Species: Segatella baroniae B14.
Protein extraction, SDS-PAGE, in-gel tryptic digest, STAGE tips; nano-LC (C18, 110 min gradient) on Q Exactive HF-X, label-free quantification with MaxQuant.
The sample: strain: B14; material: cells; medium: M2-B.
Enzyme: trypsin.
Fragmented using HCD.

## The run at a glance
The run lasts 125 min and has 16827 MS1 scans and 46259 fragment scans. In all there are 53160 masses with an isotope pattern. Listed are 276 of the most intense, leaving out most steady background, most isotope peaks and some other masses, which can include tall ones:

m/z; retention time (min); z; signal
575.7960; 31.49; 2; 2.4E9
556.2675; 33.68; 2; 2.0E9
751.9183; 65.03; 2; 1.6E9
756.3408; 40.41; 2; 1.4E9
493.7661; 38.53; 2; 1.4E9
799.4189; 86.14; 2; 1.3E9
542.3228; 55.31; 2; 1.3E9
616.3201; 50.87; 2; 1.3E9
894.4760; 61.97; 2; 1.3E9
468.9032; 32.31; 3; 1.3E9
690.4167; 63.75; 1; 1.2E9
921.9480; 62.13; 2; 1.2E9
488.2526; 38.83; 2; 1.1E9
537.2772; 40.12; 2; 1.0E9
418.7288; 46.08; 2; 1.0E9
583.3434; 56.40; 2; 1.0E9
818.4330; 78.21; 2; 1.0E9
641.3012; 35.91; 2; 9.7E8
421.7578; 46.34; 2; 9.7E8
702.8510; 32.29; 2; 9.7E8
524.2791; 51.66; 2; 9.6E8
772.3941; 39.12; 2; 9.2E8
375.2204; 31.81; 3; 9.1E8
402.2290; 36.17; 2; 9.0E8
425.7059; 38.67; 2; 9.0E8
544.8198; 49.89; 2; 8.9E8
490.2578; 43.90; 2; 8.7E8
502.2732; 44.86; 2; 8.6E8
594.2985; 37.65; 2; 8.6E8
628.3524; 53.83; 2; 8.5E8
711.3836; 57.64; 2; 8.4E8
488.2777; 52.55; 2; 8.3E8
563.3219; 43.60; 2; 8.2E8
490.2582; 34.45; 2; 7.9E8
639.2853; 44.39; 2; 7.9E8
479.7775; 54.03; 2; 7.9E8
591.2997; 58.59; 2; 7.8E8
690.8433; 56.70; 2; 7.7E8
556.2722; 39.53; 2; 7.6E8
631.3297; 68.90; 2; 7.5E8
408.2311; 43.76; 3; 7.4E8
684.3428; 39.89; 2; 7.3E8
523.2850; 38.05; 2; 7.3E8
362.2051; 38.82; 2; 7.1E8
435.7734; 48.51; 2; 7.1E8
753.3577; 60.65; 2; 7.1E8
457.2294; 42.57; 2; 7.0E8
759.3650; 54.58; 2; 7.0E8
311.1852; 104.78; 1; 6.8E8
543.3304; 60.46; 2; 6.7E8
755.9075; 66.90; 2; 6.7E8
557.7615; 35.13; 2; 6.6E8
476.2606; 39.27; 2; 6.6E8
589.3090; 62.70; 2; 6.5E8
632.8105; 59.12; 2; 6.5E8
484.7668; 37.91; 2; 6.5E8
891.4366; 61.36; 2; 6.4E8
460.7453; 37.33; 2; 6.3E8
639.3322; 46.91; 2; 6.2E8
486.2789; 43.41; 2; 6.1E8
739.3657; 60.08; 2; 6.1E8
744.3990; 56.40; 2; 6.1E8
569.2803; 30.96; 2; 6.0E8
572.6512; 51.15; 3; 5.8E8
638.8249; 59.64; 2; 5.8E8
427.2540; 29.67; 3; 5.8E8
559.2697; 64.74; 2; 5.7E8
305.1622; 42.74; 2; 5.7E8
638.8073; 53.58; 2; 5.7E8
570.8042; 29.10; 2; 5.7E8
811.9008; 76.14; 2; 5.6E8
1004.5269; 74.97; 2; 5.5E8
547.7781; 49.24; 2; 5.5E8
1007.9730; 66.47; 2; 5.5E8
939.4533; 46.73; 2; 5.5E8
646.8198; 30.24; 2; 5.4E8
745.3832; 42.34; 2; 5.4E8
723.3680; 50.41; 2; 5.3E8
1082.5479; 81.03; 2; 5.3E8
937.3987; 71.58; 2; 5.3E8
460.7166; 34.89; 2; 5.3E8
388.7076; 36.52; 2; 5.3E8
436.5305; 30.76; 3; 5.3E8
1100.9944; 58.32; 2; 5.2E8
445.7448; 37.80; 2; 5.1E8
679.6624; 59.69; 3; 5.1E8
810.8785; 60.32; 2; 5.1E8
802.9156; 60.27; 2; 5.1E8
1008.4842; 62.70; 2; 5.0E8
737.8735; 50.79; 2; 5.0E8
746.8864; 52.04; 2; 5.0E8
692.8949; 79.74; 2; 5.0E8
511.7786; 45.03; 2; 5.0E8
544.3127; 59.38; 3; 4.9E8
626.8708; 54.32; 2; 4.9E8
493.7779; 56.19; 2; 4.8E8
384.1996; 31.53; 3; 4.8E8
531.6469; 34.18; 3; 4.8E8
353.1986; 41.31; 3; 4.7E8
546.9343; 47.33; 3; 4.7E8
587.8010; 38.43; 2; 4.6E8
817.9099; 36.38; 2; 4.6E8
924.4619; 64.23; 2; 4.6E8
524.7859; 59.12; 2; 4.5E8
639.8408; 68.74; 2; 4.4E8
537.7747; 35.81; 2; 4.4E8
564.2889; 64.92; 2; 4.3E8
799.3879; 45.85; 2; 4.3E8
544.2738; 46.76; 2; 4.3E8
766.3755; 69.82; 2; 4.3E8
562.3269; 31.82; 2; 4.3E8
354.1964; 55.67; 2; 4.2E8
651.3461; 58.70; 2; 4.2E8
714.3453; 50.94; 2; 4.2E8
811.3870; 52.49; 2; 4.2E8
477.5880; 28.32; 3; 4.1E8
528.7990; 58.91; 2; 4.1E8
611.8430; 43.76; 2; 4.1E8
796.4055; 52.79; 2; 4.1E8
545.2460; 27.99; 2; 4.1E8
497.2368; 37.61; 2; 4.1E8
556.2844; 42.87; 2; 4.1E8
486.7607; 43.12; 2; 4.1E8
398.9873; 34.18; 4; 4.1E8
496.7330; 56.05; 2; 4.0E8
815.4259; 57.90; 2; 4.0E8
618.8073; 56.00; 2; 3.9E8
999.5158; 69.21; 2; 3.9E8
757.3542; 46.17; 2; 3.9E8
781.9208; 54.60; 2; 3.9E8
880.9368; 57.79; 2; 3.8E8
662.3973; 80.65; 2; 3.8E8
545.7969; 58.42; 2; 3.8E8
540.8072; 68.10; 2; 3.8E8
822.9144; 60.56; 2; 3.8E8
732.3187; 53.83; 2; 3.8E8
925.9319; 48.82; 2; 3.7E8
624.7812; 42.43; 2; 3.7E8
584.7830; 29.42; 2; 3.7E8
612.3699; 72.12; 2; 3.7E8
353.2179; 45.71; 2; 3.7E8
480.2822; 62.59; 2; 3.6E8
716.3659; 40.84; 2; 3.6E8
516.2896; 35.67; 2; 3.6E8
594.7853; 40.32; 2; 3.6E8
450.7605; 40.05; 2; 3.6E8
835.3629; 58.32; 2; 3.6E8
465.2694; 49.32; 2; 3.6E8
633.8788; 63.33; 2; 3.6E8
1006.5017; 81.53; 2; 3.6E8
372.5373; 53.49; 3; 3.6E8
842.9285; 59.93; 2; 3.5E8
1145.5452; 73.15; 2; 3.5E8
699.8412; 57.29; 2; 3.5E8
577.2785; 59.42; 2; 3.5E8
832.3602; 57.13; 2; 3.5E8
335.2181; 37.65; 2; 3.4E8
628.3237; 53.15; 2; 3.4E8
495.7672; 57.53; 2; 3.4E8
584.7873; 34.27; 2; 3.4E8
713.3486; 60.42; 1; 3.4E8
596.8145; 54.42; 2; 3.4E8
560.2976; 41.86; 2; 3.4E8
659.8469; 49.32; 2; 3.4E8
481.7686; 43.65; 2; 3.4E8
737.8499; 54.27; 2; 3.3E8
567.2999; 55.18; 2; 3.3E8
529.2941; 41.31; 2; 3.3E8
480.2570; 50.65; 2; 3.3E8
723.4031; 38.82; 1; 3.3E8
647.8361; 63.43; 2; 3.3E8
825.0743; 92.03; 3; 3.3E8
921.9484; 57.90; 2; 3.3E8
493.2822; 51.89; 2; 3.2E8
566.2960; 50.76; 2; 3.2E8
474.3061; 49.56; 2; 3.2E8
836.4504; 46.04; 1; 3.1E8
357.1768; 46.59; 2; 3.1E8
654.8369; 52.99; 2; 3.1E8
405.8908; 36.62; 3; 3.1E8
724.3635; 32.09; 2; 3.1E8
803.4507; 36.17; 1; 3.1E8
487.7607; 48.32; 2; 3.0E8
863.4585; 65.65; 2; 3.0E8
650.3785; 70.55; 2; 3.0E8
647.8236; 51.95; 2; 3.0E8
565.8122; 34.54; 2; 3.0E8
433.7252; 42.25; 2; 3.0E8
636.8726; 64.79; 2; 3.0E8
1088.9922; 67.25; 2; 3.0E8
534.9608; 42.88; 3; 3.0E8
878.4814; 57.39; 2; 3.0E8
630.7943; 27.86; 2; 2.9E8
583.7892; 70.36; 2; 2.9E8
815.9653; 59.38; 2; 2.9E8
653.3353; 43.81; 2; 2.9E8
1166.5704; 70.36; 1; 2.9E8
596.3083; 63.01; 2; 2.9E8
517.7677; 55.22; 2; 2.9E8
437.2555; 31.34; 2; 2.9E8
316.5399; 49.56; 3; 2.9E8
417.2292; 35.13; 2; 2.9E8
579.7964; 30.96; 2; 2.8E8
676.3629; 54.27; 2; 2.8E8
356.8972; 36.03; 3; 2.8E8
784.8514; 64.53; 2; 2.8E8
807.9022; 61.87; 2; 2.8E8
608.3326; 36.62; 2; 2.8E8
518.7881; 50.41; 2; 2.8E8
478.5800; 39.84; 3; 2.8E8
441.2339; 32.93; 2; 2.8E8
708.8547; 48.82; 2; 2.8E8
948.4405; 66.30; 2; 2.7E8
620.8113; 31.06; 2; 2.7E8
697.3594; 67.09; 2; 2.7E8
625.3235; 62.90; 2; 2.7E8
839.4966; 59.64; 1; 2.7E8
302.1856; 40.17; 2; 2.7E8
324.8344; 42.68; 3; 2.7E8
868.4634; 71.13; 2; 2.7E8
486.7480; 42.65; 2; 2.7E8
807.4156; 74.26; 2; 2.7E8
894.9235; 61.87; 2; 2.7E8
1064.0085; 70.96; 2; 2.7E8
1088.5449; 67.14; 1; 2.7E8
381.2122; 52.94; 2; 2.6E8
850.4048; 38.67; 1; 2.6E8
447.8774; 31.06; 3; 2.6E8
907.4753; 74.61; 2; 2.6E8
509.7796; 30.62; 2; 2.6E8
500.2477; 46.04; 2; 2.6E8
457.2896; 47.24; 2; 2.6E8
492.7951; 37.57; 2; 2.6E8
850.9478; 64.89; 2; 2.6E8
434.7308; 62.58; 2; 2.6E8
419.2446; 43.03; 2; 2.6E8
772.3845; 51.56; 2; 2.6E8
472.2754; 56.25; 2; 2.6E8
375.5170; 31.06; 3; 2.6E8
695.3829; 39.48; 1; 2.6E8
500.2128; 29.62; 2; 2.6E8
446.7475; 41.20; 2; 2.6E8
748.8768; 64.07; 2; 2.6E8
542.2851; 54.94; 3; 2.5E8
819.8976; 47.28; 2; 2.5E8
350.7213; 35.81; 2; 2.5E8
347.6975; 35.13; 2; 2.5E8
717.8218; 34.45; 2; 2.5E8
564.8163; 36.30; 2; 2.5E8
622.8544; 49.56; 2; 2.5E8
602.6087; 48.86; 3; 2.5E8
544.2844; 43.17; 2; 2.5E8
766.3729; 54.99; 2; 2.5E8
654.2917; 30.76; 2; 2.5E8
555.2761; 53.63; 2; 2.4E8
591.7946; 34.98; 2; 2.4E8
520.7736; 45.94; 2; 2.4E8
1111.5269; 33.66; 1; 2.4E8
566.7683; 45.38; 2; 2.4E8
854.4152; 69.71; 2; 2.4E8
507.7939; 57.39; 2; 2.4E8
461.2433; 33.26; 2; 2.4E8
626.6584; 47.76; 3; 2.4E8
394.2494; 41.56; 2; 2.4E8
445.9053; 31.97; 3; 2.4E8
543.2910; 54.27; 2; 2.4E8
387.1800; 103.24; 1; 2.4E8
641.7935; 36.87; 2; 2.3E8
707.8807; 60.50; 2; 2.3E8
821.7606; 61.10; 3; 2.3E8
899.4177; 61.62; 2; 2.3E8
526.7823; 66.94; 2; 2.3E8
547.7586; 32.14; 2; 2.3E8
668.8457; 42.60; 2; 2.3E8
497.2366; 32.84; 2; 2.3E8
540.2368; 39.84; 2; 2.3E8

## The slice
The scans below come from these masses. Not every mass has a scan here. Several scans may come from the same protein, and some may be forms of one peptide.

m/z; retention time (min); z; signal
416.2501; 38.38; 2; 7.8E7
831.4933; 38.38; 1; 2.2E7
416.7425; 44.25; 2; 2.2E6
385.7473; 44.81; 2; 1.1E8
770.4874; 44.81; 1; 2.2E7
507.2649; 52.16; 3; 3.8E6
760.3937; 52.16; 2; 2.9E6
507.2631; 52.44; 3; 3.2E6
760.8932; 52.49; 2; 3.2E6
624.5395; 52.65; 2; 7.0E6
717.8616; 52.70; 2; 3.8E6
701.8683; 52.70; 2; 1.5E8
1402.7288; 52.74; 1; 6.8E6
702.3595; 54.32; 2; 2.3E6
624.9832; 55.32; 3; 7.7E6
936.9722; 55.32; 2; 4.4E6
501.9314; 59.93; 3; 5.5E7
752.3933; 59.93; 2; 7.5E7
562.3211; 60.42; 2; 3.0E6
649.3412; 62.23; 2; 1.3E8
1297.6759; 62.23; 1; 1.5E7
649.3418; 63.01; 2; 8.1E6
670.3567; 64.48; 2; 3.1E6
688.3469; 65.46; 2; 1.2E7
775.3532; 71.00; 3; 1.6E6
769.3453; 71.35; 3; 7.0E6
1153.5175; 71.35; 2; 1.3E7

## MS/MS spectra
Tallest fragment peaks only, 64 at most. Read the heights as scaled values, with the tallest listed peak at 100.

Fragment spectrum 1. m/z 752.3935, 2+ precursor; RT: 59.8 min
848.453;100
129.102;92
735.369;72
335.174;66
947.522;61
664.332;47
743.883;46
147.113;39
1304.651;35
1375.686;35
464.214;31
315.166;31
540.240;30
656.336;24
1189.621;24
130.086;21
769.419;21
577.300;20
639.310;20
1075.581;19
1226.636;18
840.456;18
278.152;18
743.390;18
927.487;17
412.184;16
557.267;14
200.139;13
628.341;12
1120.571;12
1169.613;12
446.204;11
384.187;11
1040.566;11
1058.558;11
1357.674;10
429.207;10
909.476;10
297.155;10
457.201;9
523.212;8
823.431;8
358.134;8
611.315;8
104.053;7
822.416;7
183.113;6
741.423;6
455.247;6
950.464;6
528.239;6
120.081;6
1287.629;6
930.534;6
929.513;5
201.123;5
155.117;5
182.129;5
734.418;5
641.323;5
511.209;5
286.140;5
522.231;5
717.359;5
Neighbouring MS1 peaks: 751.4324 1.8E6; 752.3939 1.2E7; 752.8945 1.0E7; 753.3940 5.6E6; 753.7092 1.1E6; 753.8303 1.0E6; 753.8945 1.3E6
Identified fragments: 147.113 y1; 278.152 y2; 335.174 y3; 464.214 y4; 577.300 y5; 664.332 y6; 735.369 y7; 848.453 y8; 947.522 y9; 1075.581 y10; 1189.621 y11; 1304.651 y12; 1375.686 y13; 200.139 b2; 315.166 b3; 429.207 b4; 557.267 b5; 656.336 b6; 769.419 b7; 840.456 b8; 927.487 b9; 1040.566 b10; 1169.613 b11; 1226.636 b12; 1357.674 b13; 129.102 y1-H2O; 130.086 y1-NH3; 446.204 y4-H2O; 717.359 y7-H2O; 929.513 y9-H2O; 1058.558 y10-NH3; 1287.629 y12-NH3; 182.129 b2-H2O; 183.113 b2-NH3; 297.155 b3-H2O; 412.184 b4-NH3; 540.240 b5-NH3; 639.310 b6-NH3; 823.431 b8-NH3; 909.476 b9-H2O; 455.247 b9-H2O++; 628.341 a6; 741.423 a7; 743.390 parent-H2O++; 743.883 parent-NH3++; 201.123 internal SL; 358.134 internal DNQ; 457.201 internal DNQV; 104.053 M immonium
First choice: KADNQVLASLEGMK
Reliability: 0.99
From: BNR/Asp-box repeat domain protein (PBR_0538, D8DZS3, Segatella baroniae)

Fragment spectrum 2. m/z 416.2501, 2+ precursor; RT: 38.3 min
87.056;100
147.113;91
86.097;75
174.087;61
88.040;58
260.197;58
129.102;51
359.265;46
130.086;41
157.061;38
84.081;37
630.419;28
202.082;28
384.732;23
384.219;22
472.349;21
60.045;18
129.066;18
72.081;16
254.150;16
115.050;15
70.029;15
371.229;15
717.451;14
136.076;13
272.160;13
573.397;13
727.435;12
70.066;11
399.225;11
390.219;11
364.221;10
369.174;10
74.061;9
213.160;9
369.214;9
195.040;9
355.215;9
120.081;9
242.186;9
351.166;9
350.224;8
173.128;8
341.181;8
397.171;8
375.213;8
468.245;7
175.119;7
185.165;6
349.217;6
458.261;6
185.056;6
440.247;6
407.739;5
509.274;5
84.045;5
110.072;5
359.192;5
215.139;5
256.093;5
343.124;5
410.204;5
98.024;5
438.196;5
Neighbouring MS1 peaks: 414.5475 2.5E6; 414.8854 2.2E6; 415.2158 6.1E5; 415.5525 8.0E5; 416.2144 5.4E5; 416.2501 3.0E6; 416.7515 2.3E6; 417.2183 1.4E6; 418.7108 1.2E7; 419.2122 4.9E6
Identified fragments: 147.113 y1; 260.197 y2; 359.265 y3; 472.349 y4; 573.397 y5; 630.419 y6; 717.451 y7; 202.082 b2; 129.102 y1-H2O; 130.086 y1-NH3; 242.186 y2-H2O; 350.224 y7-H2O++; 185.056 b2-NH3; 343.124 b4-NH3; 87.056 a1; 174.087 a2; 407.739 parent-NH3++; 185.165 internal IV-CO; 213.160 internal IV; 215.139 internal TI; 254.150 internal GTI-H2O; 272.160 internal GTI; 359.192 internal SGTI; 371.229 internal GTIV; 60.045 S immonium; 72.081 V immonium; 74.061 T immonium; 84.081 K-NH3 immonium; 86.097 L/I immonium
First choice: NSGTIVLK
Reliability: 0.99
From: BNR/Asp-box repeat domain protein (PBR_0538, D8DZS3, Segatella baroniae)

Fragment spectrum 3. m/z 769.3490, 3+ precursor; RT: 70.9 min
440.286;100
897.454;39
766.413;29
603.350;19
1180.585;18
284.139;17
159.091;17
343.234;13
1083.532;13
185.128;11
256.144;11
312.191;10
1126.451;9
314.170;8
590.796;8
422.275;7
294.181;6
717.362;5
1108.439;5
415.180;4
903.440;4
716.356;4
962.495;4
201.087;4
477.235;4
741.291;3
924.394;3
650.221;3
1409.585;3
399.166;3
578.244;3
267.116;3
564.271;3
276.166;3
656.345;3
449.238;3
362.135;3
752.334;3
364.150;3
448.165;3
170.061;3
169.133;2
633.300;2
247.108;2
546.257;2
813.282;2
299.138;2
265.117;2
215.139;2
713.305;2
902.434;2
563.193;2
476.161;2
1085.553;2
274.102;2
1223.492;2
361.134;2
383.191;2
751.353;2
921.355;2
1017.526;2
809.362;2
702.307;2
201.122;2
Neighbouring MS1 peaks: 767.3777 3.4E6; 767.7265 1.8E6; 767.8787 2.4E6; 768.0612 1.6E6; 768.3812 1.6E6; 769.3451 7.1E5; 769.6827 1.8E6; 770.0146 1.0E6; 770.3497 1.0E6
Identified fragments: 343.234 y3; 440.286 y4; 603.350 y5; 766.413 y6; 897.454 y7; 1083.532 y8; 1180.585 y9; 590.796 y9++; 185.128 b2; 314.170 b3; 477.235 b4; 564.271 b5; 809.362 b8; 924.394 b9; 1126.451 b11; 1409.585 b13; 422.275 y4-H2O; 546.257 b5-H2O; 1108.439 b11-H2O; 449.238 a4; 201.087 internal AE; 256.144 internal PW-CO; 274.102 internal SAD; 284.139 internal PW; 294.181 internal PPV; 361.134 internal SSAD; 364.150 internal AEY; 399.166 internal DPW; 415.180 internal PWM; 578.244 internal PWMY; 159.091 W immonium
First choice: LAEYSSSADSDPWMYYPPVK
Reliability: 0.99
From: BNR/Asp-box repeat domain protein (PBR_0538, D8DZS3, Segatella baroniae)

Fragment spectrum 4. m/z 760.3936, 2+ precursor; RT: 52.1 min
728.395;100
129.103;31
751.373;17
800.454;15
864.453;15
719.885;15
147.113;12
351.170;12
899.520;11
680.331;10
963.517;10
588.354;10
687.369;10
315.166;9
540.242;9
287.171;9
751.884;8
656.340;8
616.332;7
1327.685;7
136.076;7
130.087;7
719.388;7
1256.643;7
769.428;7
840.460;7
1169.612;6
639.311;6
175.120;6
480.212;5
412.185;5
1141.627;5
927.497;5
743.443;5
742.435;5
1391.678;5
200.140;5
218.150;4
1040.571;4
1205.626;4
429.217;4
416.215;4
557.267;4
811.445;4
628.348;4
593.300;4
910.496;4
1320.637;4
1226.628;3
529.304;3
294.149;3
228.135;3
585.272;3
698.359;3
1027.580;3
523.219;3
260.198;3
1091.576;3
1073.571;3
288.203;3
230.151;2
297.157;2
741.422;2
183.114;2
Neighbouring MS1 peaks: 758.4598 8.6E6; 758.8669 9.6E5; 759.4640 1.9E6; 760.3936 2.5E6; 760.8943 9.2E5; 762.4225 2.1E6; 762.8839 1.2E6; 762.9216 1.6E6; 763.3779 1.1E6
Relative to scan 1, the neutral mass is about 16.00 Da heavier. The peaks in common include that scan's b6, b7, b8, b9, b10, b11, b12 and y1. Moved by the same mass: scan 1's y2 to 294.149, y3 to 351.170, y4 to 480.212, y5 to 593.300, y6 to 680.331.
Identified fragments: 147.113 y1; 294.149 y2; 351.170 y3; 480.212 y4; 593.300 y5; 680.331 y6; 751.373 y7; 864.453 y8; 963.517 y9; 1091.576 y10; 1205.626 y11; 1320.637 y12; 1391.678 y13; 200.140 b2; 315.166 b3; 429.217 b4; 557.267 b5; 656.340 b6; 769.428 b7; 840.460 b8; 927.497 b9; 1040.571 b10; 1169.612 b11; 1226.628 b12; 129.103 y1-H2O; 130.087 y1-NH3; 230.151 y2-CH4SO; 416.215 y4-CH4SO; 616.332 y6-CH4SO; 687.369 y7-CH4SO; 800.454 y8-CH4SO; 899.520 y9-CH4SO; 1027.580 y10-CH4SO; 1073.571 y10-H2O; 1256.643 y12-CH4SO; 1327.685 y13-CH4SO; 183.114 b2-NH3; 297.157 b3-H2O; 412.185 b4-NH3; 540.242 b5-NH3; 639.311 b6-NH3; 287.171 a3; 741.422 a7; 1141.627 a11; 728.395 parent-CH4SO++; 751.884 parent-NH3++; 228.135 internal QV
First choice: KADNQVLASLEGM(ox)K
Reliability: 0.99
From: BNR/Asp-box repeat domain protein (PBR_0538, D8DZS3, Segatella baroniae)

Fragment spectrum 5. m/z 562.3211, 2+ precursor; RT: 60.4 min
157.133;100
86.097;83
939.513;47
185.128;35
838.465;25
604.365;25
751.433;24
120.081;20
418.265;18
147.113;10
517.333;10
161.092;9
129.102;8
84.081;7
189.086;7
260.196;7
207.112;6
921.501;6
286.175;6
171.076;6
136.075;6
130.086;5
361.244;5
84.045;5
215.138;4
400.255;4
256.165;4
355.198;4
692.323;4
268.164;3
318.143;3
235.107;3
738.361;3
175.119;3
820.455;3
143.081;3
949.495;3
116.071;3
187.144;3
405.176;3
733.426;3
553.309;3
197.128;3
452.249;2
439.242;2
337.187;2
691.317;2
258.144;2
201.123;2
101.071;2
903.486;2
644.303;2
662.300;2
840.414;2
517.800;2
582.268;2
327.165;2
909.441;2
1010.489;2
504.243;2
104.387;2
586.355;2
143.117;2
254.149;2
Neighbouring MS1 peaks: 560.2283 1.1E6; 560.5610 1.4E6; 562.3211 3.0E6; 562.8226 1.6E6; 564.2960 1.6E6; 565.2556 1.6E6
Identified fragments: 147.113 y1; 260.196 y2; 361.244 y3; 418.265 y4; 517.333 y5; 604.365 y6; 751.433 y7; 838.465 y8; 939.513 y9; 185.128 b2; 286.175 b3; 129.102 y1-H2O; 130.086 y1-NH3; 400.255 y4-H2O; 586.355 y6-H2O; 733.426 y7-H2O; 820.455 y8-H2O; 921.501 y9-H2O; 517.800 y10-H2O++; 268.164 b3-H2O; 355.198 b4-H2O; 157.133 a2; 553.309 parent-H2O++; 161.092 internal TS-CO; 171.076 internal TS-H2O; 187.144 internal IT-CO; 189.086 internal TS; 197.128 internal IT-H2O; 207.112 internal SF-CO; 215.138 internal IT; 235.107 internal SF; 258.144 internal VGT; 84.081 K-NH3 immonium; 86.097 L/I immonium; 120.081 F immonium
First choice: AITSFSVGTLK
Reliability: 0.99
From: BNR/Asp-box repeat domain protein (PBR_0538, D8DZS3, Segatella baroniae)

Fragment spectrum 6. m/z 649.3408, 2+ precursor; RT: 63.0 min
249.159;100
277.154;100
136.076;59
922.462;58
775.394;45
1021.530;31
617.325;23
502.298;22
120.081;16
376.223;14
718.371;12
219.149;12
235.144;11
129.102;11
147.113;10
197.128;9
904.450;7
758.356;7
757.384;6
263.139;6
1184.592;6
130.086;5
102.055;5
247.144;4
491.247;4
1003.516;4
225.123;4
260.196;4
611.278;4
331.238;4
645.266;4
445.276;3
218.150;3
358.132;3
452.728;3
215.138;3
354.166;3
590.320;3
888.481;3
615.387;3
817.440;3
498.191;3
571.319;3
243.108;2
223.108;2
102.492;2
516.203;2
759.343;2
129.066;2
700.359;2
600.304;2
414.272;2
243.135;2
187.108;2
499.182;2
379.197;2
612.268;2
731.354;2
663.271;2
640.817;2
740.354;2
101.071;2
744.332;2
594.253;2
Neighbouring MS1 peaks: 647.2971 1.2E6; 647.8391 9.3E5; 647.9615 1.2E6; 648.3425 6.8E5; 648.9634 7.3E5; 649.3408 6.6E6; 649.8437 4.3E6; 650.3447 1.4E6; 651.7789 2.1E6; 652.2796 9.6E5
Identified fragments: 147.113 y1; 260.196 y2; 445.276 y4; 502.298 y5; 617.325 y6; 718.371 y7; 775.394 y8; 922.462 y9; 1021.530 y10; 1184.592 y11; 277.154 b2; 376.223 b3; 129.102 y1-H2O; 130.086 y1-NH3; 600.304 y6-NH3; 700.359 y7-H2O; 757.384 y8-H2O; 379.197 y8-H2O++; 904.450 y9-H2O; 452.728 y9-H2O++; 1003.516 y10-H2O; 249.159 a2; 219.149 internal VF-CO; 235.144 internal YV-CO; 243.108 internal GNA; 247.144 internal VF; 263.139 internal YV; 120.081 F immonium; 136.076 Y immonium
First choice: IYVFGTDGNALK
Reliability: 0.99
From: BNR/Asp-box repeat domain protein (PBR_0538, D8DZS3, Segatella baroniae)

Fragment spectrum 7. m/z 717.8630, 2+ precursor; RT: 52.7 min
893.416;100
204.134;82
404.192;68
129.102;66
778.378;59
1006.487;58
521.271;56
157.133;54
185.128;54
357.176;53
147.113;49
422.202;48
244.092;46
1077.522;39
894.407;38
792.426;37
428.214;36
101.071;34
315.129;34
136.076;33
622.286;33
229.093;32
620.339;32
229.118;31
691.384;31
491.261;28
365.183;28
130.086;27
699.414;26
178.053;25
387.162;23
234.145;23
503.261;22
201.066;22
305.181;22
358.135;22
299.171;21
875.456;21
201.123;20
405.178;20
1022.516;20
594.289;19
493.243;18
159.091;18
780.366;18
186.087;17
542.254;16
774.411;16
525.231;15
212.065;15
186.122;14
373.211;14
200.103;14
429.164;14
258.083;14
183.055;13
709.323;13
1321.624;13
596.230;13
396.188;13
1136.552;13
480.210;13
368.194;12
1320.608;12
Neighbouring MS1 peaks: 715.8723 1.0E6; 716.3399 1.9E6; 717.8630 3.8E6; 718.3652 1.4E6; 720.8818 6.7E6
Identified fragments: 147.113 y1; 204.134 y2; 422.202 y3; 521.271 y4; 620.339 y5; 792.426 y7; 1022.516 y9; 1136.552 y10; 185.128 b2; 299.171 b3; 542.254 b5; 129.102 y1-H2O; 130.086 y1-NH3; 186.122 y2-H2O; 404.192 y3-H2O; 405.178 y3-NH3; 503.261 y4-H2O; 774.411 y7-H2O; 875.456 y8-H2O; 396.188 b4-NH3; 525.231 b5-NH3; 157.133 a2; 358.135 internal NNE; 373.211 internal TTAV; 159.091 W immonium
First choice: IANNETTAVVW(diox)GK
Reliability: 0.90
From: BNR/Asp-box repeat domain protein (PBR_0538, D8DZS3, Segatella baroniae)

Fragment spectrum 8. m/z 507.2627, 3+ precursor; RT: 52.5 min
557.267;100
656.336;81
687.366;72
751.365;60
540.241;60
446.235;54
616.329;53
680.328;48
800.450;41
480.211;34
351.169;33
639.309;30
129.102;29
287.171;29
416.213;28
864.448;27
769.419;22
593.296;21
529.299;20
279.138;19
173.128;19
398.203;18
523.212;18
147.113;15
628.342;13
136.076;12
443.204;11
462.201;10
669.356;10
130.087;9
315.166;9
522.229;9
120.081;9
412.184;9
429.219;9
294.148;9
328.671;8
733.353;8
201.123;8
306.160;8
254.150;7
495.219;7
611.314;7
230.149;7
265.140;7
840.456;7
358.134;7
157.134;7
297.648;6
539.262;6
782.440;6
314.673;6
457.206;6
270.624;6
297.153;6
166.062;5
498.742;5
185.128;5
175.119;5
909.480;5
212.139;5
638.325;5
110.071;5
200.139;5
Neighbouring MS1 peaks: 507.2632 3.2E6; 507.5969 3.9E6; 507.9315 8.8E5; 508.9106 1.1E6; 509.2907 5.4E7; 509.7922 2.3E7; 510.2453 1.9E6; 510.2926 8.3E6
The same neutral mass as scan 4, in a different charge state and at about the same time. The peaks in common include that scan's y1, y2, y3, y4, y5, y6, y7 and y8.
Identified fragments: 147.113 y1; 294.148 y2; 351.169 y3; 480.211 y4; 593.296 y5; 297.153 y5++; 680.328 y6; 751.365 y7; 864.448 y8; 200.139 b2; 315.166 b3; 557.267 b5; 279.138 b5++; 656.336 b6; 328.671 b6++; 769.419 b7; 840.456 b8; 129.102 y1-H2O; 130.087 y1-NH3; 230.149 y2-CH4SO; 416.213 y4-CH4SO; 462.201 y4-H2O; 529.299 y5-CH4SO; 616.329 y6-CH4SO; 687.366 y7-CH4SO; 733.353 y7-H2O; 800.450 y8-CH4SO; 412.184 b4-NH3; 539.262 b5-H2O; 540.241 b5-NH3; 270.624 b5-NH3++; 638.325 b6-H2O; 639.309 b6-NH3; 909.480 b9-H2O; 287.171 a3; 628.342 a6; 157.134 internal LA-CO; 173.128 internal SL-CO; 185.128 internal LA; 201.123 internal SL; 358.134 internal DNQ; 457.206 internal DNQV
First choice: KADNQVLASLEGM(ox)K
Reliability: 0.99
From: BNR/Asp-box repeat domain protein (PBR_0538, D8DZS3, Segatella baroniae)

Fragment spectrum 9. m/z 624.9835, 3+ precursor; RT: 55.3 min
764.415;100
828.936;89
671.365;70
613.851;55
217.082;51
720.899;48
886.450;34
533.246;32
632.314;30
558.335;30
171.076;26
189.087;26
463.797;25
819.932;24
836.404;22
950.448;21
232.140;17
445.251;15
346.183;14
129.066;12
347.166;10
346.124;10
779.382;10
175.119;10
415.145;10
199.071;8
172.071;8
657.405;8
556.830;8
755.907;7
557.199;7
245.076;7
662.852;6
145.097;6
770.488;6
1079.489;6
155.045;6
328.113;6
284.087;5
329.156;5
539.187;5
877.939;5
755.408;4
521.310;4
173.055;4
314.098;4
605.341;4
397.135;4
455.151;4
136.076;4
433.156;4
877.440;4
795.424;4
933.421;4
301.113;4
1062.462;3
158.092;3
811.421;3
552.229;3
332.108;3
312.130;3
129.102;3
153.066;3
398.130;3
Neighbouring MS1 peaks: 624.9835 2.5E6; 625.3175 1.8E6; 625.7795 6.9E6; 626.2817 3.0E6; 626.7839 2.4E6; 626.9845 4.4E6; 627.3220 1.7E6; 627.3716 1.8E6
Identified fragments: 175.119 y1; 346.183 y3; 445.251 y4; 558.335 y5; 657.405 y6; 770.488 y7; 463.797 y8++; 521.310 y9++; 556.830 y10++; 613.851 y11++; 671.365 y12++; 720.899 y13++; 764.415 y14++; 828.936 y15++; 886.450 y16++; 217.082 b2; 346.124 b3; 433.156 b4; 552.229 b10++; 158.092 y1-NH3; 329.156 y3-NH3; 605.341 y11-NH3++; 662.852 y12-NH3++; 755.408 y14-H2O++; 755.907 y14-NH3++; 819.932 y15-H2O++; 877.440 y16-H2O++; 877.939 y16-NH3++; 199.071 b2-H2O; 328.113 b3-H2O; 415.145 b4-H2O; 189.087 a2; 172.071 internal GN; 245.076 internal DE; 301.113 internal DNA; 314.098 internal DES-H2O; 332.108 internal DES
First choice: TDESVDNADRLVLVGNR
Reliability: 0.99
From: BNR/Asp-box repeat domain protein (PBR_0538, D8DZS3, Segatella baroniae)

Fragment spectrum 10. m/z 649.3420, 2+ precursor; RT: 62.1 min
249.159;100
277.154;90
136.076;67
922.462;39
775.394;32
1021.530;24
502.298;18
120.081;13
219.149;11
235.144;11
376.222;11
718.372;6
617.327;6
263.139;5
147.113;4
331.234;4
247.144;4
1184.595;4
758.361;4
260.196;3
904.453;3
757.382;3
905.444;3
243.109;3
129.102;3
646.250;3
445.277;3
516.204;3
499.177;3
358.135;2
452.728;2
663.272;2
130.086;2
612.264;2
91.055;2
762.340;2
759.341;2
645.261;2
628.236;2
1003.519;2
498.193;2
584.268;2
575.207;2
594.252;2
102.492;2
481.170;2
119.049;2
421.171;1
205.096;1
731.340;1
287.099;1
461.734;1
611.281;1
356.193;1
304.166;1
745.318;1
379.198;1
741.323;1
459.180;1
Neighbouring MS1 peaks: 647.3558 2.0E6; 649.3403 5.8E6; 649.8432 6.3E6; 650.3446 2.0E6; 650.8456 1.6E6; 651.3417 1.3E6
The same precursor as scan 6. Recurring here: scan 6's y4, y5, y6, y7, y8, y9, y10 and y11.
Identified fragments: 147.113 y1; 260.196 y2; 331.234 y3; 445.277 y4; 502.298 y5; 617.327 y6; 718.372 y7; 775.394 y8; 922.462 y9; 461.734 y9++; 1021.530 y10; 1184.595 y11; 277.154 b2; 376.222 b3; 129.102 y1-H2O; 130.086 y1-NH3; 757.382 y8-H2O; 758.361 y8-NH3; 379.198 y8-H2O++; 904.453 y9-H2O; 905.444 y9-NH3; 452.728 y9-H2O++; 1003.519 y10-H2O; 249.159 a2; 205.096 internal FG; 219.149 internal VF-CO; 235.144 internal YV-CO; 243.109 internal GNA; 247.144 internal VF; 263.139 internal YV; 287.099 internal DGN; 304.166 internal VFG; 356.193 internal GNAL; 358.135 internal DGNA; 421.171 internal FGTD; 120.081 F immonium; 136.076 Y immonium
First choice: IYVFGTDGNALK
Reliability: 0.99
From: BNR/Asp-box repeat domain protein (PBR_0538, D8DZS3, Segatella baroniae)

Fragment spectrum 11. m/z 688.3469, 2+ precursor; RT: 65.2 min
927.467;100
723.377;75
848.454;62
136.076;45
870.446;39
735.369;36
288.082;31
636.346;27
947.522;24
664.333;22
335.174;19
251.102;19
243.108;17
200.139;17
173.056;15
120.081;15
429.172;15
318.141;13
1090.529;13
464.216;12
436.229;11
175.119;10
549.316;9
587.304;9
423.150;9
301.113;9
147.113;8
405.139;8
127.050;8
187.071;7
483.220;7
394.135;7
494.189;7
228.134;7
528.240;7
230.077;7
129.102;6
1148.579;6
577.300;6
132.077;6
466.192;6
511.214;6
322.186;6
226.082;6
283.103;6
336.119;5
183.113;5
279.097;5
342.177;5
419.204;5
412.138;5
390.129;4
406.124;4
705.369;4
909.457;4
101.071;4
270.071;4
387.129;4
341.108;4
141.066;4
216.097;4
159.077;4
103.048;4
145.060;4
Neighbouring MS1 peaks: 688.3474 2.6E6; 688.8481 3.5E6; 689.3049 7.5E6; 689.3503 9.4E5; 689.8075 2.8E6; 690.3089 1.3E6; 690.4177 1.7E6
Against scan 1, the neutral mass is about 128.09 Da lighter. Recurring here: that scan's y1, y3, y4, y5, y6, y7, y8 and y9. Shifted by that mass: scan 1's b3 to 187.071 (b2 here), b4 to 301.113 (b3 here), b5 to 429.172 (b4 here), b6 to 528.240 (b5 here).
Identified fragments: 147.113 y1; 335.174 y3; 464.216 y4; 577.300 y5; 664.333 y6; 735.369 y7; 848.454 y8; 947.522 y9; 187.071 b2; 301.113 b3; 429.172 b4; 528.240 b5; 129.102 y1-H2O; 283.103 b3-H2O; 511.214 b5-NH3; 159.077 a2; 342.177 internal NQV; 101.071 Q immonium
First choice: ADNQVLASLEGMK
Reliability: 0.99
From: BNR/Asp-box repeat domain protein (PBR_0538, D8DZS3, Segatella baroniae)

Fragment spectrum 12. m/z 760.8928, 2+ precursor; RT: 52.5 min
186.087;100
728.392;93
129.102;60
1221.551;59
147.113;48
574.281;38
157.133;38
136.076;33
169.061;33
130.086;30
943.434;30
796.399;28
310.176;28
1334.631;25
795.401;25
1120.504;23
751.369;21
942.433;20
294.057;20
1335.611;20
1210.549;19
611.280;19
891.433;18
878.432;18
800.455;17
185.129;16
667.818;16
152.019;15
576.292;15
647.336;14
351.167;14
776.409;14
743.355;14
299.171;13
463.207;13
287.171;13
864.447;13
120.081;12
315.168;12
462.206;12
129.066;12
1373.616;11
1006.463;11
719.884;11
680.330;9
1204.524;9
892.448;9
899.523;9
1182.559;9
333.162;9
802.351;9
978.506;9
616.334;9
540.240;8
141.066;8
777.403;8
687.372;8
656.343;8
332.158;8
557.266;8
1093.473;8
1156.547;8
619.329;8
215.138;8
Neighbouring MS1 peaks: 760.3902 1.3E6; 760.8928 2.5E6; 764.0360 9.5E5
Identified fragments: 147.113 y1; 351.167 y3; 680.330 y6; 751.369 y7; 864.447 y8; 315.168 b3; 557.266 b5; 656.343 b6; 129.102 y1-H2O; 130.086 y1-NH3; 333.162 y3-H2O; 462.206 y4-H2O; 616.334 y6-CH4SO; 687.372 y7-CH4SO; 800.455 y8-CH4SO; 899.523 y9-CH4SO; 540.240 b5-NH3; 287.171 a3; 728.392 parent-CH4SO++
First choice: KADNQVLASLEGM(ox)K at M+1
Reliability: 0.99
From: BNR/Asp-box repeat domain protein (PBR_0538, D8DZS3, Segatella baroniae)

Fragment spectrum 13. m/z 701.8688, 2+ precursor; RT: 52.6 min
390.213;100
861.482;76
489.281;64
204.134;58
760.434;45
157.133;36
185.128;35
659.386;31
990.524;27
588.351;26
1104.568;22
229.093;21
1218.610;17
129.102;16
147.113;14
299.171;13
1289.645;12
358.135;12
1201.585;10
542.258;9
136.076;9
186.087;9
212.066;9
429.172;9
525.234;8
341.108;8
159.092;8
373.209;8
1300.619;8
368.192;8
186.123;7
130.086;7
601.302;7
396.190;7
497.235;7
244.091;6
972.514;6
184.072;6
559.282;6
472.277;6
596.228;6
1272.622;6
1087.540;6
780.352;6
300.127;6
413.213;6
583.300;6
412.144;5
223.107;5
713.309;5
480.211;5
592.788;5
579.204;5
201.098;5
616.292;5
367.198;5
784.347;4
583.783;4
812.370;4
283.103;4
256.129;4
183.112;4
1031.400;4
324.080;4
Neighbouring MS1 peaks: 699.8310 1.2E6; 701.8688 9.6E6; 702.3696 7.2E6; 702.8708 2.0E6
Against scan 7, this peptide measures about 31.99 Da lighter. The peaks in common include scan 7's b2, b3, b5, y1 and y2. Moved by the same mass: scan 7's y3 to 390.213, y4 to 489.281, y5 to 588.351, y7 to 760.434, y9 to 990.524.
Identified fragments: 147.113 y1; 204.134 y2; 390.213 y3; 489.281 y4; 588.351 y5; 659.386 y6; 760.434 y7; 861.482 y8; 990.524 y9; 1104.568 y10; 1218.610 y11; 1289.645 y12; 185.128 b2; 299.171 b3; 413.213 b4; 542.258 b5; 129.102 y1-H2O; 130.086 y1-NH3; 186.123 y2-H2O; 972.514 y9-H2O; 1087.540 y10-NH3; 1201.585 y11-NH3; 1272.622 y12-NH3; 396.190 b4-NH3; 525.234 b5-NH3; 157.133 a2; 186.087 internal AN; 201.098 internal NN-CO; 229.093 internal NN; 244.091 internal NE; 358.135 internal NNE; 373.209 internal TTAV; 429.172 internal ANNE; 159.092 W immonium
First choice: IANNETTAVVWGK
Reliability: 0.99
From: BNR/Asp-box repeat domain protein (PBR_0538, D8DZS3, Segatella baroniae)

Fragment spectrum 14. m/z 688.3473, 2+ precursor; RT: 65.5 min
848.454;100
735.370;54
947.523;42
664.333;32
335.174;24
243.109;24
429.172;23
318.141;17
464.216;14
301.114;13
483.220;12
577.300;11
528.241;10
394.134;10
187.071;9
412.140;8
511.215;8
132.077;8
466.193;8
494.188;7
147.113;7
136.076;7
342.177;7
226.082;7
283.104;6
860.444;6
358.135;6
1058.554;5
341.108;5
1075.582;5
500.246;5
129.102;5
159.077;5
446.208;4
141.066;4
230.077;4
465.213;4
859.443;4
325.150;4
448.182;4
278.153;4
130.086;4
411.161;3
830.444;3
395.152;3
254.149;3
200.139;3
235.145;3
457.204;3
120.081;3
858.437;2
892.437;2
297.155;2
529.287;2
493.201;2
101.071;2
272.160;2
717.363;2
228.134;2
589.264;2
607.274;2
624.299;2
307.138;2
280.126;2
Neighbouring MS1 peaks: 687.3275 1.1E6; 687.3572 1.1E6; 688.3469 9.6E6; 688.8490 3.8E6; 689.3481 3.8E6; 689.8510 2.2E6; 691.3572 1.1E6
The same precursor as scan 11 and at about the same time. Shared peaks include that scan's y1, y3, y4, y5, y6, y7, y8 and y9.
Identified fragments: 147.113 y1; 278.153 y2; 335.174 y3; 464.216 y4; 577.300 y5; 664.333 y6; 735.370 y7; 848.454 y8; 947.523 y9; 1075.582 y10; 187.071 b2; 301.114 b3; 429.172 b4; 528.241 b5; 129.102 y1-H2O; 130.086 y1-NH3; 446.208 y4-H2O; 717.363 y7-H2O; 830.444 y8-H2O; 1058.554 y10-NH3; 529.287 y10-H2O++; 283.104 b3-H2O; 411.161 b4-H2O; 511.215 b5-NH3; 624.299 b6-NH3; 159.077 a2; 500.246 a5; 200.139 internal QV-CO; 228.134 internal QV; 230.077 internal DN; 243.109 internal NQ; 254.149 internal LAS-H2O; 272.160 internal LAS; 342.177 internal NQV; 358.135 internal DNQ; 457.204 internal DNQV; 101.071 Q immonium
First choice: ADNQVLASLEGMK
Reliability: 0.99
From: BNR/Asp-box repeat domain protein (PBR_0538, D8DZS3, Segatella baroniae)

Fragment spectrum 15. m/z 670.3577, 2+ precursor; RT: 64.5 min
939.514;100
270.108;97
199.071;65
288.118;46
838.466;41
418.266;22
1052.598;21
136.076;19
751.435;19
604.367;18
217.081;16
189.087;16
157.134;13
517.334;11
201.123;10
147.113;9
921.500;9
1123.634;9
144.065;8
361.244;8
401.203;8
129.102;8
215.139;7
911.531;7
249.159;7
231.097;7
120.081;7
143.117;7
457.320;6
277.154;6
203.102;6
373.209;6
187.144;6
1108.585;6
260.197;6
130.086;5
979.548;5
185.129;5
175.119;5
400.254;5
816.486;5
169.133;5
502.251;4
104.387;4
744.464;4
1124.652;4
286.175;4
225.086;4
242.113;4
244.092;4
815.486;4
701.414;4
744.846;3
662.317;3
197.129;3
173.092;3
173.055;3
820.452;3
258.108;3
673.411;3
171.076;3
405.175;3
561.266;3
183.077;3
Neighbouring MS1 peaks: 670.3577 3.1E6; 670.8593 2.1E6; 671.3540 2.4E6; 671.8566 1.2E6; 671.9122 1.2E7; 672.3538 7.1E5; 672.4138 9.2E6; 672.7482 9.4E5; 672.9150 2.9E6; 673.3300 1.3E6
Against scan 5, the neutral mass is about 216.07 Da heavier. Recurring here: that scan's y2, y3, y4, y5, y6, y7, y8 and y9. Moved by the same mass: scan 5's b2 to 401.203 (b4 here), b3 to 502.251 (b5 here).
Identified fragments: 147.113 y1; 260.197 y2; 361.244 y3; 418.266 y4; 517.334 y5; 604.367 y6; 751.435 y7; 838.466 y8; 939.514 y9; 1052.598 y10; 1123.634 y11; 217.081 b2; 288.118 b3; 401.203 b4; 502.251 b5; 129.102 y1-H2O; 130.086 y1-NH3; 400.254 y4-H2O; 820.452 y8-H2O; 921.500 y9-H2O; 199.071 b2-H2O; 270.108 b3-H2O; 189.087 a2; 373.209 a4; 157.134 internal AI-CO; 173.092 internal TA; 185.129 internal AI; 187.144 internal IT-CO; 197.129 internal IT-H2O; 215.139 internal IT; 286.175 internal TAI; 120.081 F immonium
First choice: DTAITSFSVGTLK
Reliability: 0.99
From: BNR/Asp-box repeat domain protein (PBR_0538, D8DZS3, Segatella baroniae)

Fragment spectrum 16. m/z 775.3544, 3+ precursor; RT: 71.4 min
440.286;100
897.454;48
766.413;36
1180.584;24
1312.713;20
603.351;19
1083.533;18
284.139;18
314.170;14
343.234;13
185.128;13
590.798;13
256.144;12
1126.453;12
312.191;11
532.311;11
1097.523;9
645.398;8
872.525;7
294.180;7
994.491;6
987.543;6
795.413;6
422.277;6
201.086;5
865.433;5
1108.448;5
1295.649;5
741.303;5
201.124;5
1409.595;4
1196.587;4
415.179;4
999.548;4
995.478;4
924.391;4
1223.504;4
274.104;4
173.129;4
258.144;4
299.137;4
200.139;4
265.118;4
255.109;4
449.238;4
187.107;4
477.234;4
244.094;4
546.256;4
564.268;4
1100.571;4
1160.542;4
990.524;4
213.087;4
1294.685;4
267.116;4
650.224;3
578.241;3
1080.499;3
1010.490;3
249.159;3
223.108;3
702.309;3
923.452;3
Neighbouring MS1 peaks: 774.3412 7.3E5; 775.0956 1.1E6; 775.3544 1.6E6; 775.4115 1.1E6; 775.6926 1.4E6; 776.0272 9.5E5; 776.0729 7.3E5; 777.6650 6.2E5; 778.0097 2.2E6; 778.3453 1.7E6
Identified fragments: 343.234 y3; 440.286 y4; 603.351 y5; 766.413 y6; 897.454 y7; 1196.587 y9; 185.128 b2; 314.170 b3; 477.234 b4; 564.268 b5; 924.391 b9; 1126.453 b11; 1223.504 b12; 422.277 y4-H2O; 546.256 b5-H2O; 1108.448 b11-H2O; 449.238 a4; 201.086 internal AE; 213.087 internal DP; 274.104 internal SAD; 294.180 internal PPV
First choice: LAEYSSSADSDPW(ox)MYYPPVK at M+2
Reliability: 0.50
Also possible: LAEYSSSADSDP(ox)WMYYPPVK at M+2, 0.40
The fragments leave the site open.
From: BNR/Asp-box repeat domain protein (PBR_0538, D8DZS3, Segatella baroniae)

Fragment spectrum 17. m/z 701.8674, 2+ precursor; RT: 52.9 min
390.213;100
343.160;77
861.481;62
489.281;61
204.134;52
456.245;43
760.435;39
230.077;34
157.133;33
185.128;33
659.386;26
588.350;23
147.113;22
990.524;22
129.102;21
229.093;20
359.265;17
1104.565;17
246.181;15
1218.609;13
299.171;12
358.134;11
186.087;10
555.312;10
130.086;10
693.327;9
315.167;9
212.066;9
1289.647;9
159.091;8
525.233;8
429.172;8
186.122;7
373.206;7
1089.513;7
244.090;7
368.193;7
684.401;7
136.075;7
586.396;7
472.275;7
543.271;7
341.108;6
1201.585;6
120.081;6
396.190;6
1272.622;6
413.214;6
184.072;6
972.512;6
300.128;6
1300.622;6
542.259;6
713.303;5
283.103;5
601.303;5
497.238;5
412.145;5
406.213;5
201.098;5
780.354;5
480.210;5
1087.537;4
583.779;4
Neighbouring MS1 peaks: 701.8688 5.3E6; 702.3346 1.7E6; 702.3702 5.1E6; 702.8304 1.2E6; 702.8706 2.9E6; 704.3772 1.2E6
The same precursor as scan 13 and at about the same time. The peaks in common include that scan's y5, y6, y7, y8, y9, y10, y11 and y12.
Identified fragments: 147.113 y1; 204.134 y2; 390.213 y3; 489.281 y4; 588.350 y5; 659.386 y6; 760.435 y7; 861.481 y8; 990.524 y9; 1104.565 y10; 1218.609 y11; 1289.647 y12; 185.128 b2; 299.171 b3; 413.214 b4; 542.259 b5; 129.102 y1-H2O; 130.086 y1-NH3; 186.122 y2-H2O; 972.512 y9-H2O; 1087.537 y10-NH3; 1201.585 y11-NH3; 1272.622 y12-NH3; 396.190 b4-NH3; 525.233 b5-NH3; 157.133 a2; 186.087 internal AN; 201.098 internal NN-CO; 229.093 internal NN; 244.090 internal NE; 300.128 internal ANN; 358.134 internal NNE; 373.206 internal TTAV; 429.172 internal ANNE; 159.091 W immonium
First choice: IANNETTAVVWGK
Reliability: 0.99
From: BNR/Asp-box repeat domain protein (PBR_0538, D8DZS3, Segatella baroniae)

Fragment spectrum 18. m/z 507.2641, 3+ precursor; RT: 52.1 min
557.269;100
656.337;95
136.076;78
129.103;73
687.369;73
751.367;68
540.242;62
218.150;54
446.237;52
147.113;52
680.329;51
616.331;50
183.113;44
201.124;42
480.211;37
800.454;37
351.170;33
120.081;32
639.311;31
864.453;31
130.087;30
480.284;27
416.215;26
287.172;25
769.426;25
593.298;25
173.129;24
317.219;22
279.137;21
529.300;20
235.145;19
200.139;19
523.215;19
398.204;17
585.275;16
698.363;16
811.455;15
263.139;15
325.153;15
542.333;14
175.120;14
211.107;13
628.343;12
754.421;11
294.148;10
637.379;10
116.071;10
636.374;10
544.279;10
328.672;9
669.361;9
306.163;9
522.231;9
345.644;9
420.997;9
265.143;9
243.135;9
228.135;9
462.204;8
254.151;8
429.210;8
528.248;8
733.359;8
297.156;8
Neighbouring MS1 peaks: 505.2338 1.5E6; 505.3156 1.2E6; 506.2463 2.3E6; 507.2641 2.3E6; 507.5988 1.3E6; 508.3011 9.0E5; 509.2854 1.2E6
Same neutral mass as scan 4, at another charge and at about the same time. Recurring here: scan 4's y1, y2, y3, y4, y5, y6, y7 and y8.
Identified fragments: 147.113 y1; 294.148 y2; 351.170 y3; 480.211 y4; 593.298 y5; 297.156 y5++; 680.329 y6; 751.367 y7; 864.453 y8; 200.139 b2; 429.210 b4; 557.269 b5; 279.137 b5++; 656.337 b6; 328.672 b6++; 769.426 b7; 129.103 y1-H2O; 130.087 y1-NH3; 416.215 y4-CH4SO; 462.204 y4-H2O; 529.300 y5-CH4SO; 616.331 y6-CH4SO; 687.369 y7-CH4SO; 733.359 y7-H2O; 800.454 y8-CH4SO; 183.113 b2-NH3; 540.242 b5-NH3; 639.311 b6-NH3; 287.172 a3; 628.343 a6; 173.129 internal SL-CO; 201.124 internal SL; 228.135 internal QV; 243.135 internal LE
First choice: KADNQVLASLEGM(ox)K
Reliability: 0.99
From: BNR/Asp-box repeat domain protein (PBR_0538, D8DZS3, Segatella baroniae)

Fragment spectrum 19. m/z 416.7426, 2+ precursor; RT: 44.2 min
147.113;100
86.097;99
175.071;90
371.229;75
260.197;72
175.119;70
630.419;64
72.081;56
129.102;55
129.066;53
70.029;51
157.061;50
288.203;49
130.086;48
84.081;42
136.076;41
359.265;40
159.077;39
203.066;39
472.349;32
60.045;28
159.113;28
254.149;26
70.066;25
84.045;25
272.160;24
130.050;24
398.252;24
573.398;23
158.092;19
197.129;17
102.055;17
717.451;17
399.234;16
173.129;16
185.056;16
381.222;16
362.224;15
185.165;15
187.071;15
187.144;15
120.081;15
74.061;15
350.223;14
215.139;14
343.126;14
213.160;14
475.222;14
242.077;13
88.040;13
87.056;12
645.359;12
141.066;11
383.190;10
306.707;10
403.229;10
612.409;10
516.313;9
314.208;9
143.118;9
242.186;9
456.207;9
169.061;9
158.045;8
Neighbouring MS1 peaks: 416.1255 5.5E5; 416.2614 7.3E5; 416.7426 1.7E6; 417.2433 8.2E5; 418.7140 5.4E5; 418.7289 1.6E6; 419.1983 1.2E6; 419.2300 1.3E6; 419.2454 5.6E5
Relative to scan 2, this peptide measures about 0.99 Da heavier. Shared peaks include that scan's y1, y2, y3, y4, y5, y6 and y7. Shifted by that mass: scan 2's b2 to 203.066.
Identified fragments: 147.113 y1; 260.197 y2; 359.265 y3; 472.349 y4; 573.398 y5; 630.419 y6; 717.451 y7; 203.066 b2; 129.102 y1-H2O; 130.086 y1-NH3; 242.186 y2-H2O; 612.409 y6-H2O; 306.707 y6-H2O++; 350.223 y7-H2O++; 185.056 b2-H2O; 242.077 b3-H2O; 343.126 b4-H2O; 456.207 b5-H2O; 88.040 a1; 175.071 a2; 141.066 internal GT-H2O; 159.077 internal GT; 185.165 internal IV-CO; 187.144 internal TI-CO; 197.129 internal TI-H2O; 213.160 internal IV; 215.139 internal TI; 254.149 internal GTI-H2O; 272.160 internal GTI; 314.208 internal TIV; 371.229 internal GTIV; 60.045 S immonium; 72.081 V immonium; 74.061 T immonium; 84.081 K-NH3 immonium; 86.097 L/I immonium
First choice: N(deam)SGTIVLK
Reliability: 0.99
From: BNR/Asp-box repeat domain protein (PBR_0538, D8DZS3, Segatella baroniae)

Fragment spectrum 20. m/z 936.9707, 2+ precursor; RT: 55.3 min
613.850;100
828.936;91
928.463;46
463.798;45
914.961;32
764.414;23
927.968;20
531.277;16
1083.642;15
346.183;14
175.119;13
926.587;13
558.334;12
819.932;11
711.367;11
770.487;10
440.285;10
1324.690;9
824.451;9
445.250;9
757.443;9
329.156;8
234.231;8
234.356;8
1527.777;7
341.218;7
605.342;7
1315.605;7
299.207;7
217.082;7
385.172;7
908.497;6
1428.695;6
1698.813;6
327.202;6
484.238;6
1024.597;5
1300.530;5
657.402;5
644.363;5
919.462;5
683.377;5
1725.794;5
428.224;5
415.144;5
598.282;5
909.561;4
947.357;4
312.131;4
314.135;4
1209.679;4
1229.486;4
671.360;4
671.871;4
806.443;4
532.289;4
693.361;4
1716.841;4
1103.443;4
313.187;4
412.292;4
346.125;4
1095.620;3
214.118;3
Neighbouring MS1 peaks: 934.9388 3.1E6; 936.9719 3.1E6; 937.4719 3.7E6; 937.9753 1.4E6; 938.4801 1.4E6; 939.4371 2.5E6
Same neutral mass as scan 9, in a different charge state and at about the same time. Recurring here: that scan's y5, y6, y7, y8++, y11++, y12++, y14++ and y15++.
Identified fragments: 175.119 y1; 346.183 y3; 445.250 y4; 558.334 y5; 657.402 y6; 770.487 y7; 926.587 y8; 463.798 y8++; 613.850 y11++; 671.360 y12++; 764.414 y14++; 828.936 y15++; 217.082 b2; 346.125 b3; 947.357 b9; 1315.605 b12; 1428.695 b13; 1698.813 b16; 329.156 y3-NH3; 428.224 y4-NH3; 909.561 y8-NH3; 1024.597 y9-NH3; 1095.620 y10-NH3; 605.342 y11-NH3++; 1324.690 y12-NH3; 819.932 y15-H2O++; 415.144 b4-H2O; 927.968 parent-H2O++; 928.463 parent-NH3++
First choice: TDESVDNADRLVLVGNR
Reliability: 0.99
From: BNR/Asp-box repeat domain protein (PBR_0538, D8DZS3, Segatella baroniae)

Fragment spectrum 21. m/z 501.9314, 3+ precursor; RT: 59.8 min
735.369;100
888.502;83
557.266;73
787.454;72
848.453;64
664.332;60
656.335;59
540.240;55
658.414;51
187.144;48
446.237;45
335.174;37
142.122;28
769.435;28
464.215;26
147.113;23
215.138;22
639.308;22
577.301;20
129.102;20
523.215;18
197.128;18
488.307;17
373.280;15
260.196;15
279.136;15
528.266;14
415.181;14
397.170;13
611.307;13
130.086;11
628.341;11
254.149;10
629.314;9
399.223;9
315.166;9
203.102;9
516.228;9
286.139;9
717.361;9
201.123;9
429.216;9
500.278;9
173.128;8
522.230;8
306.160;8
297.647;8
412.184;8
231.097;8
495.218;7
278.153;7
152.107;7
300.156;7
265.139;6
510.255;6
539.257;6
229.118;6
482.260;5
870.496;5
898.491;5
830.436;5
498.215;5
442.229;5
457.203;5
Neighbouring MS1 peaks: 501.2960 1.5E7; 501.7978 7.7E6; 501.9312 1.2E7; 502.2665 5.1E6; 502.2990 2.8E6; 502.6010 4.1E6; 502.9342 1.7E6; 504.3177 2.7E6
The same neutral mass as scan 1, in a different charge state and at about the same time. The peaks in common include that scan's y1, y2, y3, y4, y5, y6, y7 and y8.
Identified fragments: 147.113 y1; 278.153 y2; 335.174 y3; 464.215 y4; 577.301 y5; 664.332 y6; 735.369 y7; 848.453 y8; 315.166 b3; 557.266 b5; 279.136 b5++; 656.335 b6; 129.102 y1-H2O; 130.086 y1-NH3; 717.361 y7-H2O; 830.436 y8-H2O; 412.184 b4-NH3; 539.257 b5-H2O; 540.240 b5-NH3; 639.308 b6-NH3; 628.341 a6; 173.128 internal SL-CO; 201.123 internal SL; 300.156 internal LEG; 457.203 internal DNQV
First choice: KADNQVLASLEGMK
Reliability: 0.99
From: BNR/Asp-box repeat domain protein (PBR_0538, D8DZS3, Segatella baroniae)
Further peaks fit a co-eluting peptide: ITEGIDILK (2+, m/z 501.30): 215.138 b2; 260.196 y2; 373.280 y3; 488.307 y4; 629.314 b6; 658.414 y6; 787.454 y7; 888.502 y8

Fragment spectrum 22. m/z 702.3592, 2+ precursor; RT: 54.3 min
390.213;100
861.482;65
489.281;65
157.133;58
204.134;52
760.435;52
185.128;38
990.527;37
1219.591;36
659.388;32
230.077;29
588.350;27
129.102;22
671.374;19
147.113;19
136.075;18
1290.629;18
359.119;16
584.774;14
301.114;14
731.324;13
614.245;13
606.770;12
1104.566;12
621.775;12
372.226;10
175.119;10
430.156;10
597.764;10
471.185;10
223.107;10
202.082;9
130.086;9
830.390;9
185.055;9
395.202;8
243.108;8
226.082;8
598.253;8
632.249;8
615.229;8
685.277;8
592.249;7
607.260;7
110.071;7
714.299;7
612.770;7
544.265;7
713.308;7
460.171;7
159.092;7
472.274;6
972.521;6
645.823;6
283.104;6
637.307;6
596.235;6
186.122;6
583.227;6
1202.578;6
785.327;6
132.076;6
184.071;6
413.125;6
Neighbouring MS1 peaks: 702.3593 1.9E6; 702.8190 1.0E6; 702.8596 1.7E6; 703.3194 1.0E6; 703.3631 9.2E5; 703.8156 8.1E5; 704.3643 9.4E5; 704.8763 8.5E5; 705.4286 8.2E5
Against scan 13, the neutral mass is about 0.98 Da heavier. Shared peaks include scan 13's y3, y4, y5, y6, y7, y8, y9 and y10. Moved by the same mass: that scan's y11 to 1219.591, y12 to 1290.629.
Identified fragments: 147.113 y1; 204.134 y2; 390.213 y3; 489.281 y4; 588.350 y5; 659.388 y6; 760.435 y7; 861.482 y8; 990.527 y9; 1104.566 y10; 1219.591 y11; 1290.629 y12; 645.823 y12++; 185.128 b2; 129.102 y1-H2O; 130.086 y1-NH3; 186.122 y2-H2O; 972.521 y9-H2O; 1202.578 y11-NH3; 637.307 y12-NH3++; 157.133 a2; 202.082 internal N(deam)N-CO; 230.077 internal N(deam)N; 301.114 internal AN(deam)N; 359.119 internal N(deam)NE; 430.156 internal AN(deam)NE; 159.092 W immonium
First choice: IAN(deam)NETTAVVWGK
Reliability: 0.95
From: BNR/Asp-box repeat domain protein (PBR_0538, D8DZS3, Segatella baroniae)

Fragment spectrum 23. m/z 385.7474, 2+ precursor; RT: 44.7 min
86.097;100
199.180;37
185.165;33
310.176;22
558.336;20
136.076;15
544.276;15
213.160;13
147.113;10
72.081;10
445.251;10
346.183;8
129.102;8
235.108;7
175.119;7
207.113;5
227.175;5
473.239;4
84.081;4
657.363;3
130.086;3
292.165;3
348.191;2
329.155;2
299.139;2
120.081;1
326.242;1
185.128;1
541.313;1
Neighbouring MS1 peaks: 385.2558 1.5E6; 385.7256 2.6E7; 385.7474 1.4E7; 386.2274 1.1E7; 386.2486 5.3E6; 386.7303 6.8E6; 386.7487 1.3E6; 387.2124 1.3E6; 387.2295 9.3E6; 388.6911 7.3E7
Compared with scan 20, this peptide measures about 1102.45 Da lighter. Recurring here: scan 20's y1, y3, y4 and y5. Shifted by that mass: that scan's b12 to 213.160 (b2 here), b13 to 326.242 (b3 here).
Identified fragments: 175.119 y1; 346.183 y3; 445.251 y4; 558.336 y5; 213.160 b2; 326.242 b3; 329.155 y3-NH3; 541.313 y5-NH3; 185.165 a2; 72.081 V immonium; 86.097 L/I immonium
First choice: LVLVGNR
Reliability: 0.98
From: BNR/Asp-box repeat domain protein (PBR_0538, D8DZS3, Segatella baroniae)

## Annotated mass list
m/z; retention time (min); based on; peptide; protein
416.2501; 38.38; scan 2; NSGTIVLK; BNR/Asp-box repeat domain protein (D8DZS3)
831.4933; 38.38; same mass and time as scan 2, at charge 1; NSGTIVLK; BNR/Asp-box repeat domain protein (D8DZS3)
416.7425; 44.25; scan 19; N(deam)SGTIVLK; BNR/Asp-box repeat domain protein (D8DZS3)
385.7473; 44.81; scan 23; LVLVGNR; BNR/Asp-box repeat domain protein (D8DZS3)
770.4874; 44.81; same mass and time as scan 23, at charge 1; LVLVGNR; BNR/Asp-box repeat domain protein (D8DZS3)
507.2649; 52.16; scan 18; KADNQVLASLEGM(ox)K; BNR/Asp-box repeat domain protein (D8DZS3)
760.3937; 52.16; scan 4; KADNQVLASLEGM(ox)K; BNR/Asp-box repeat domain protein (D8DZS3)
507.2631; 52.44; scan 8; KADNQVLASLEGM(ox)K; BNR/Asp-box repeat domain protein (D8DZS3)
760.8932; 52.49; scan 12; KADNQVLASLEGM(ox)K at M+1; BNR/Asp-box repeat domain protein (D8DZS3)
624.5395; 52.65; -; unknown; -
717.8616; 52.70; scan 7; IANNETTAVVW(diox)GK; BNR/Asp-box repeat domain protein (D8DZS3)
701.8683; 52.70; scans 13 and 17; IANNETTAVVWGK; BNR/Asp-box repeat domain protein (D8DZS3)
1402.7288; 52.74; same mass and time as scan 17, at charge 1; IANNETTAVVWGK; BNR/Asp-box repeat domain protein (D8DZS3)
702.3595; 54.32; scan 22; IAN(deam)NETTAVVWGK; BNR/Asp-box repeat domain protein (D8DZS3)
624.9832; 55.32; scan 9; TDESVDNADRLVLVGNR; BNR/Asp-box repeat domain protein (D8DZS3)
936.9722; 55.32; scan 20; TDESVDNADRLVLVGNR; BNR/Asp-box repeat domain protein (D8DZS3)
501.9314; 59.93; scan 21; KADNQVLASLEGMK; BNR/Asp-box repeat domain protein (D8DZS3)
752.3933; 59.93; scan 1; KADNQVLASLEGMK; BNR/Asp-box repeat domain protein (D8DZS3)
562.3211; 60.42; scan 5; AITSFSVGTLK; BNR/Asp-box repeat domain protein (D8DZS3)
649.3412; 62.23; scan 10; IYVFGTDGNALK; BNR/Asp-box repeat domain protein (D8DZS3)
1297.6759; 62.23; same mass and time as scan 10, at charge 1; IYVFGTDGNALK; BNR/Asp-box repeat domain protein (D8DZS3)
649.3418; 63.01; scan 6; IYVFGTDGNALK; BNR/Asp-box repeat domain protein (D8DZS3)
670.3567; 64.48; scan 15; DTAITSFSVGTLK; BNR/Asp-box repeat domain protein (D8DZS3)
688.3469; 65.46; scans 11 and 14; ADNQVLASLEGMK; BNR/Asp-box repeat domain protein (D8DZS3)
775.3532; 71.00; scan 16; LAEYSSSADSDPW(ox)MYYPPVK at M+2 (site uncertain); BNR/Asp-box repeat domain protein (D8DZS3)
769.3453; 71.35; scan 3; LAEYSSSADSDPWMYYPPVK; BNR/Asp-box repeat domain protein (D8DZS3)
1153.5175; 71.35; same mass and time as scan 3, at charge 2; LAEYSSSADSDPWMYYPPVK; BNR/Asp-box repeat domain protein (D8DZS3)

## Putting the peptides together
- Scans 1, 2, 3, 4, 5, 6, 7, 8, 9, 10, 11, 12, 13, 14, 15, 16, 17, 18, 19, 20, 21, 22 and 23: 10 peptides of BNR/Asp-box repeat domain protein (PBR_0538, D8DZS3, Segatella baroniae). These scans cover residues 4-16, 70-77, 132-145, 153-164 and 277-326 of its 424 residues.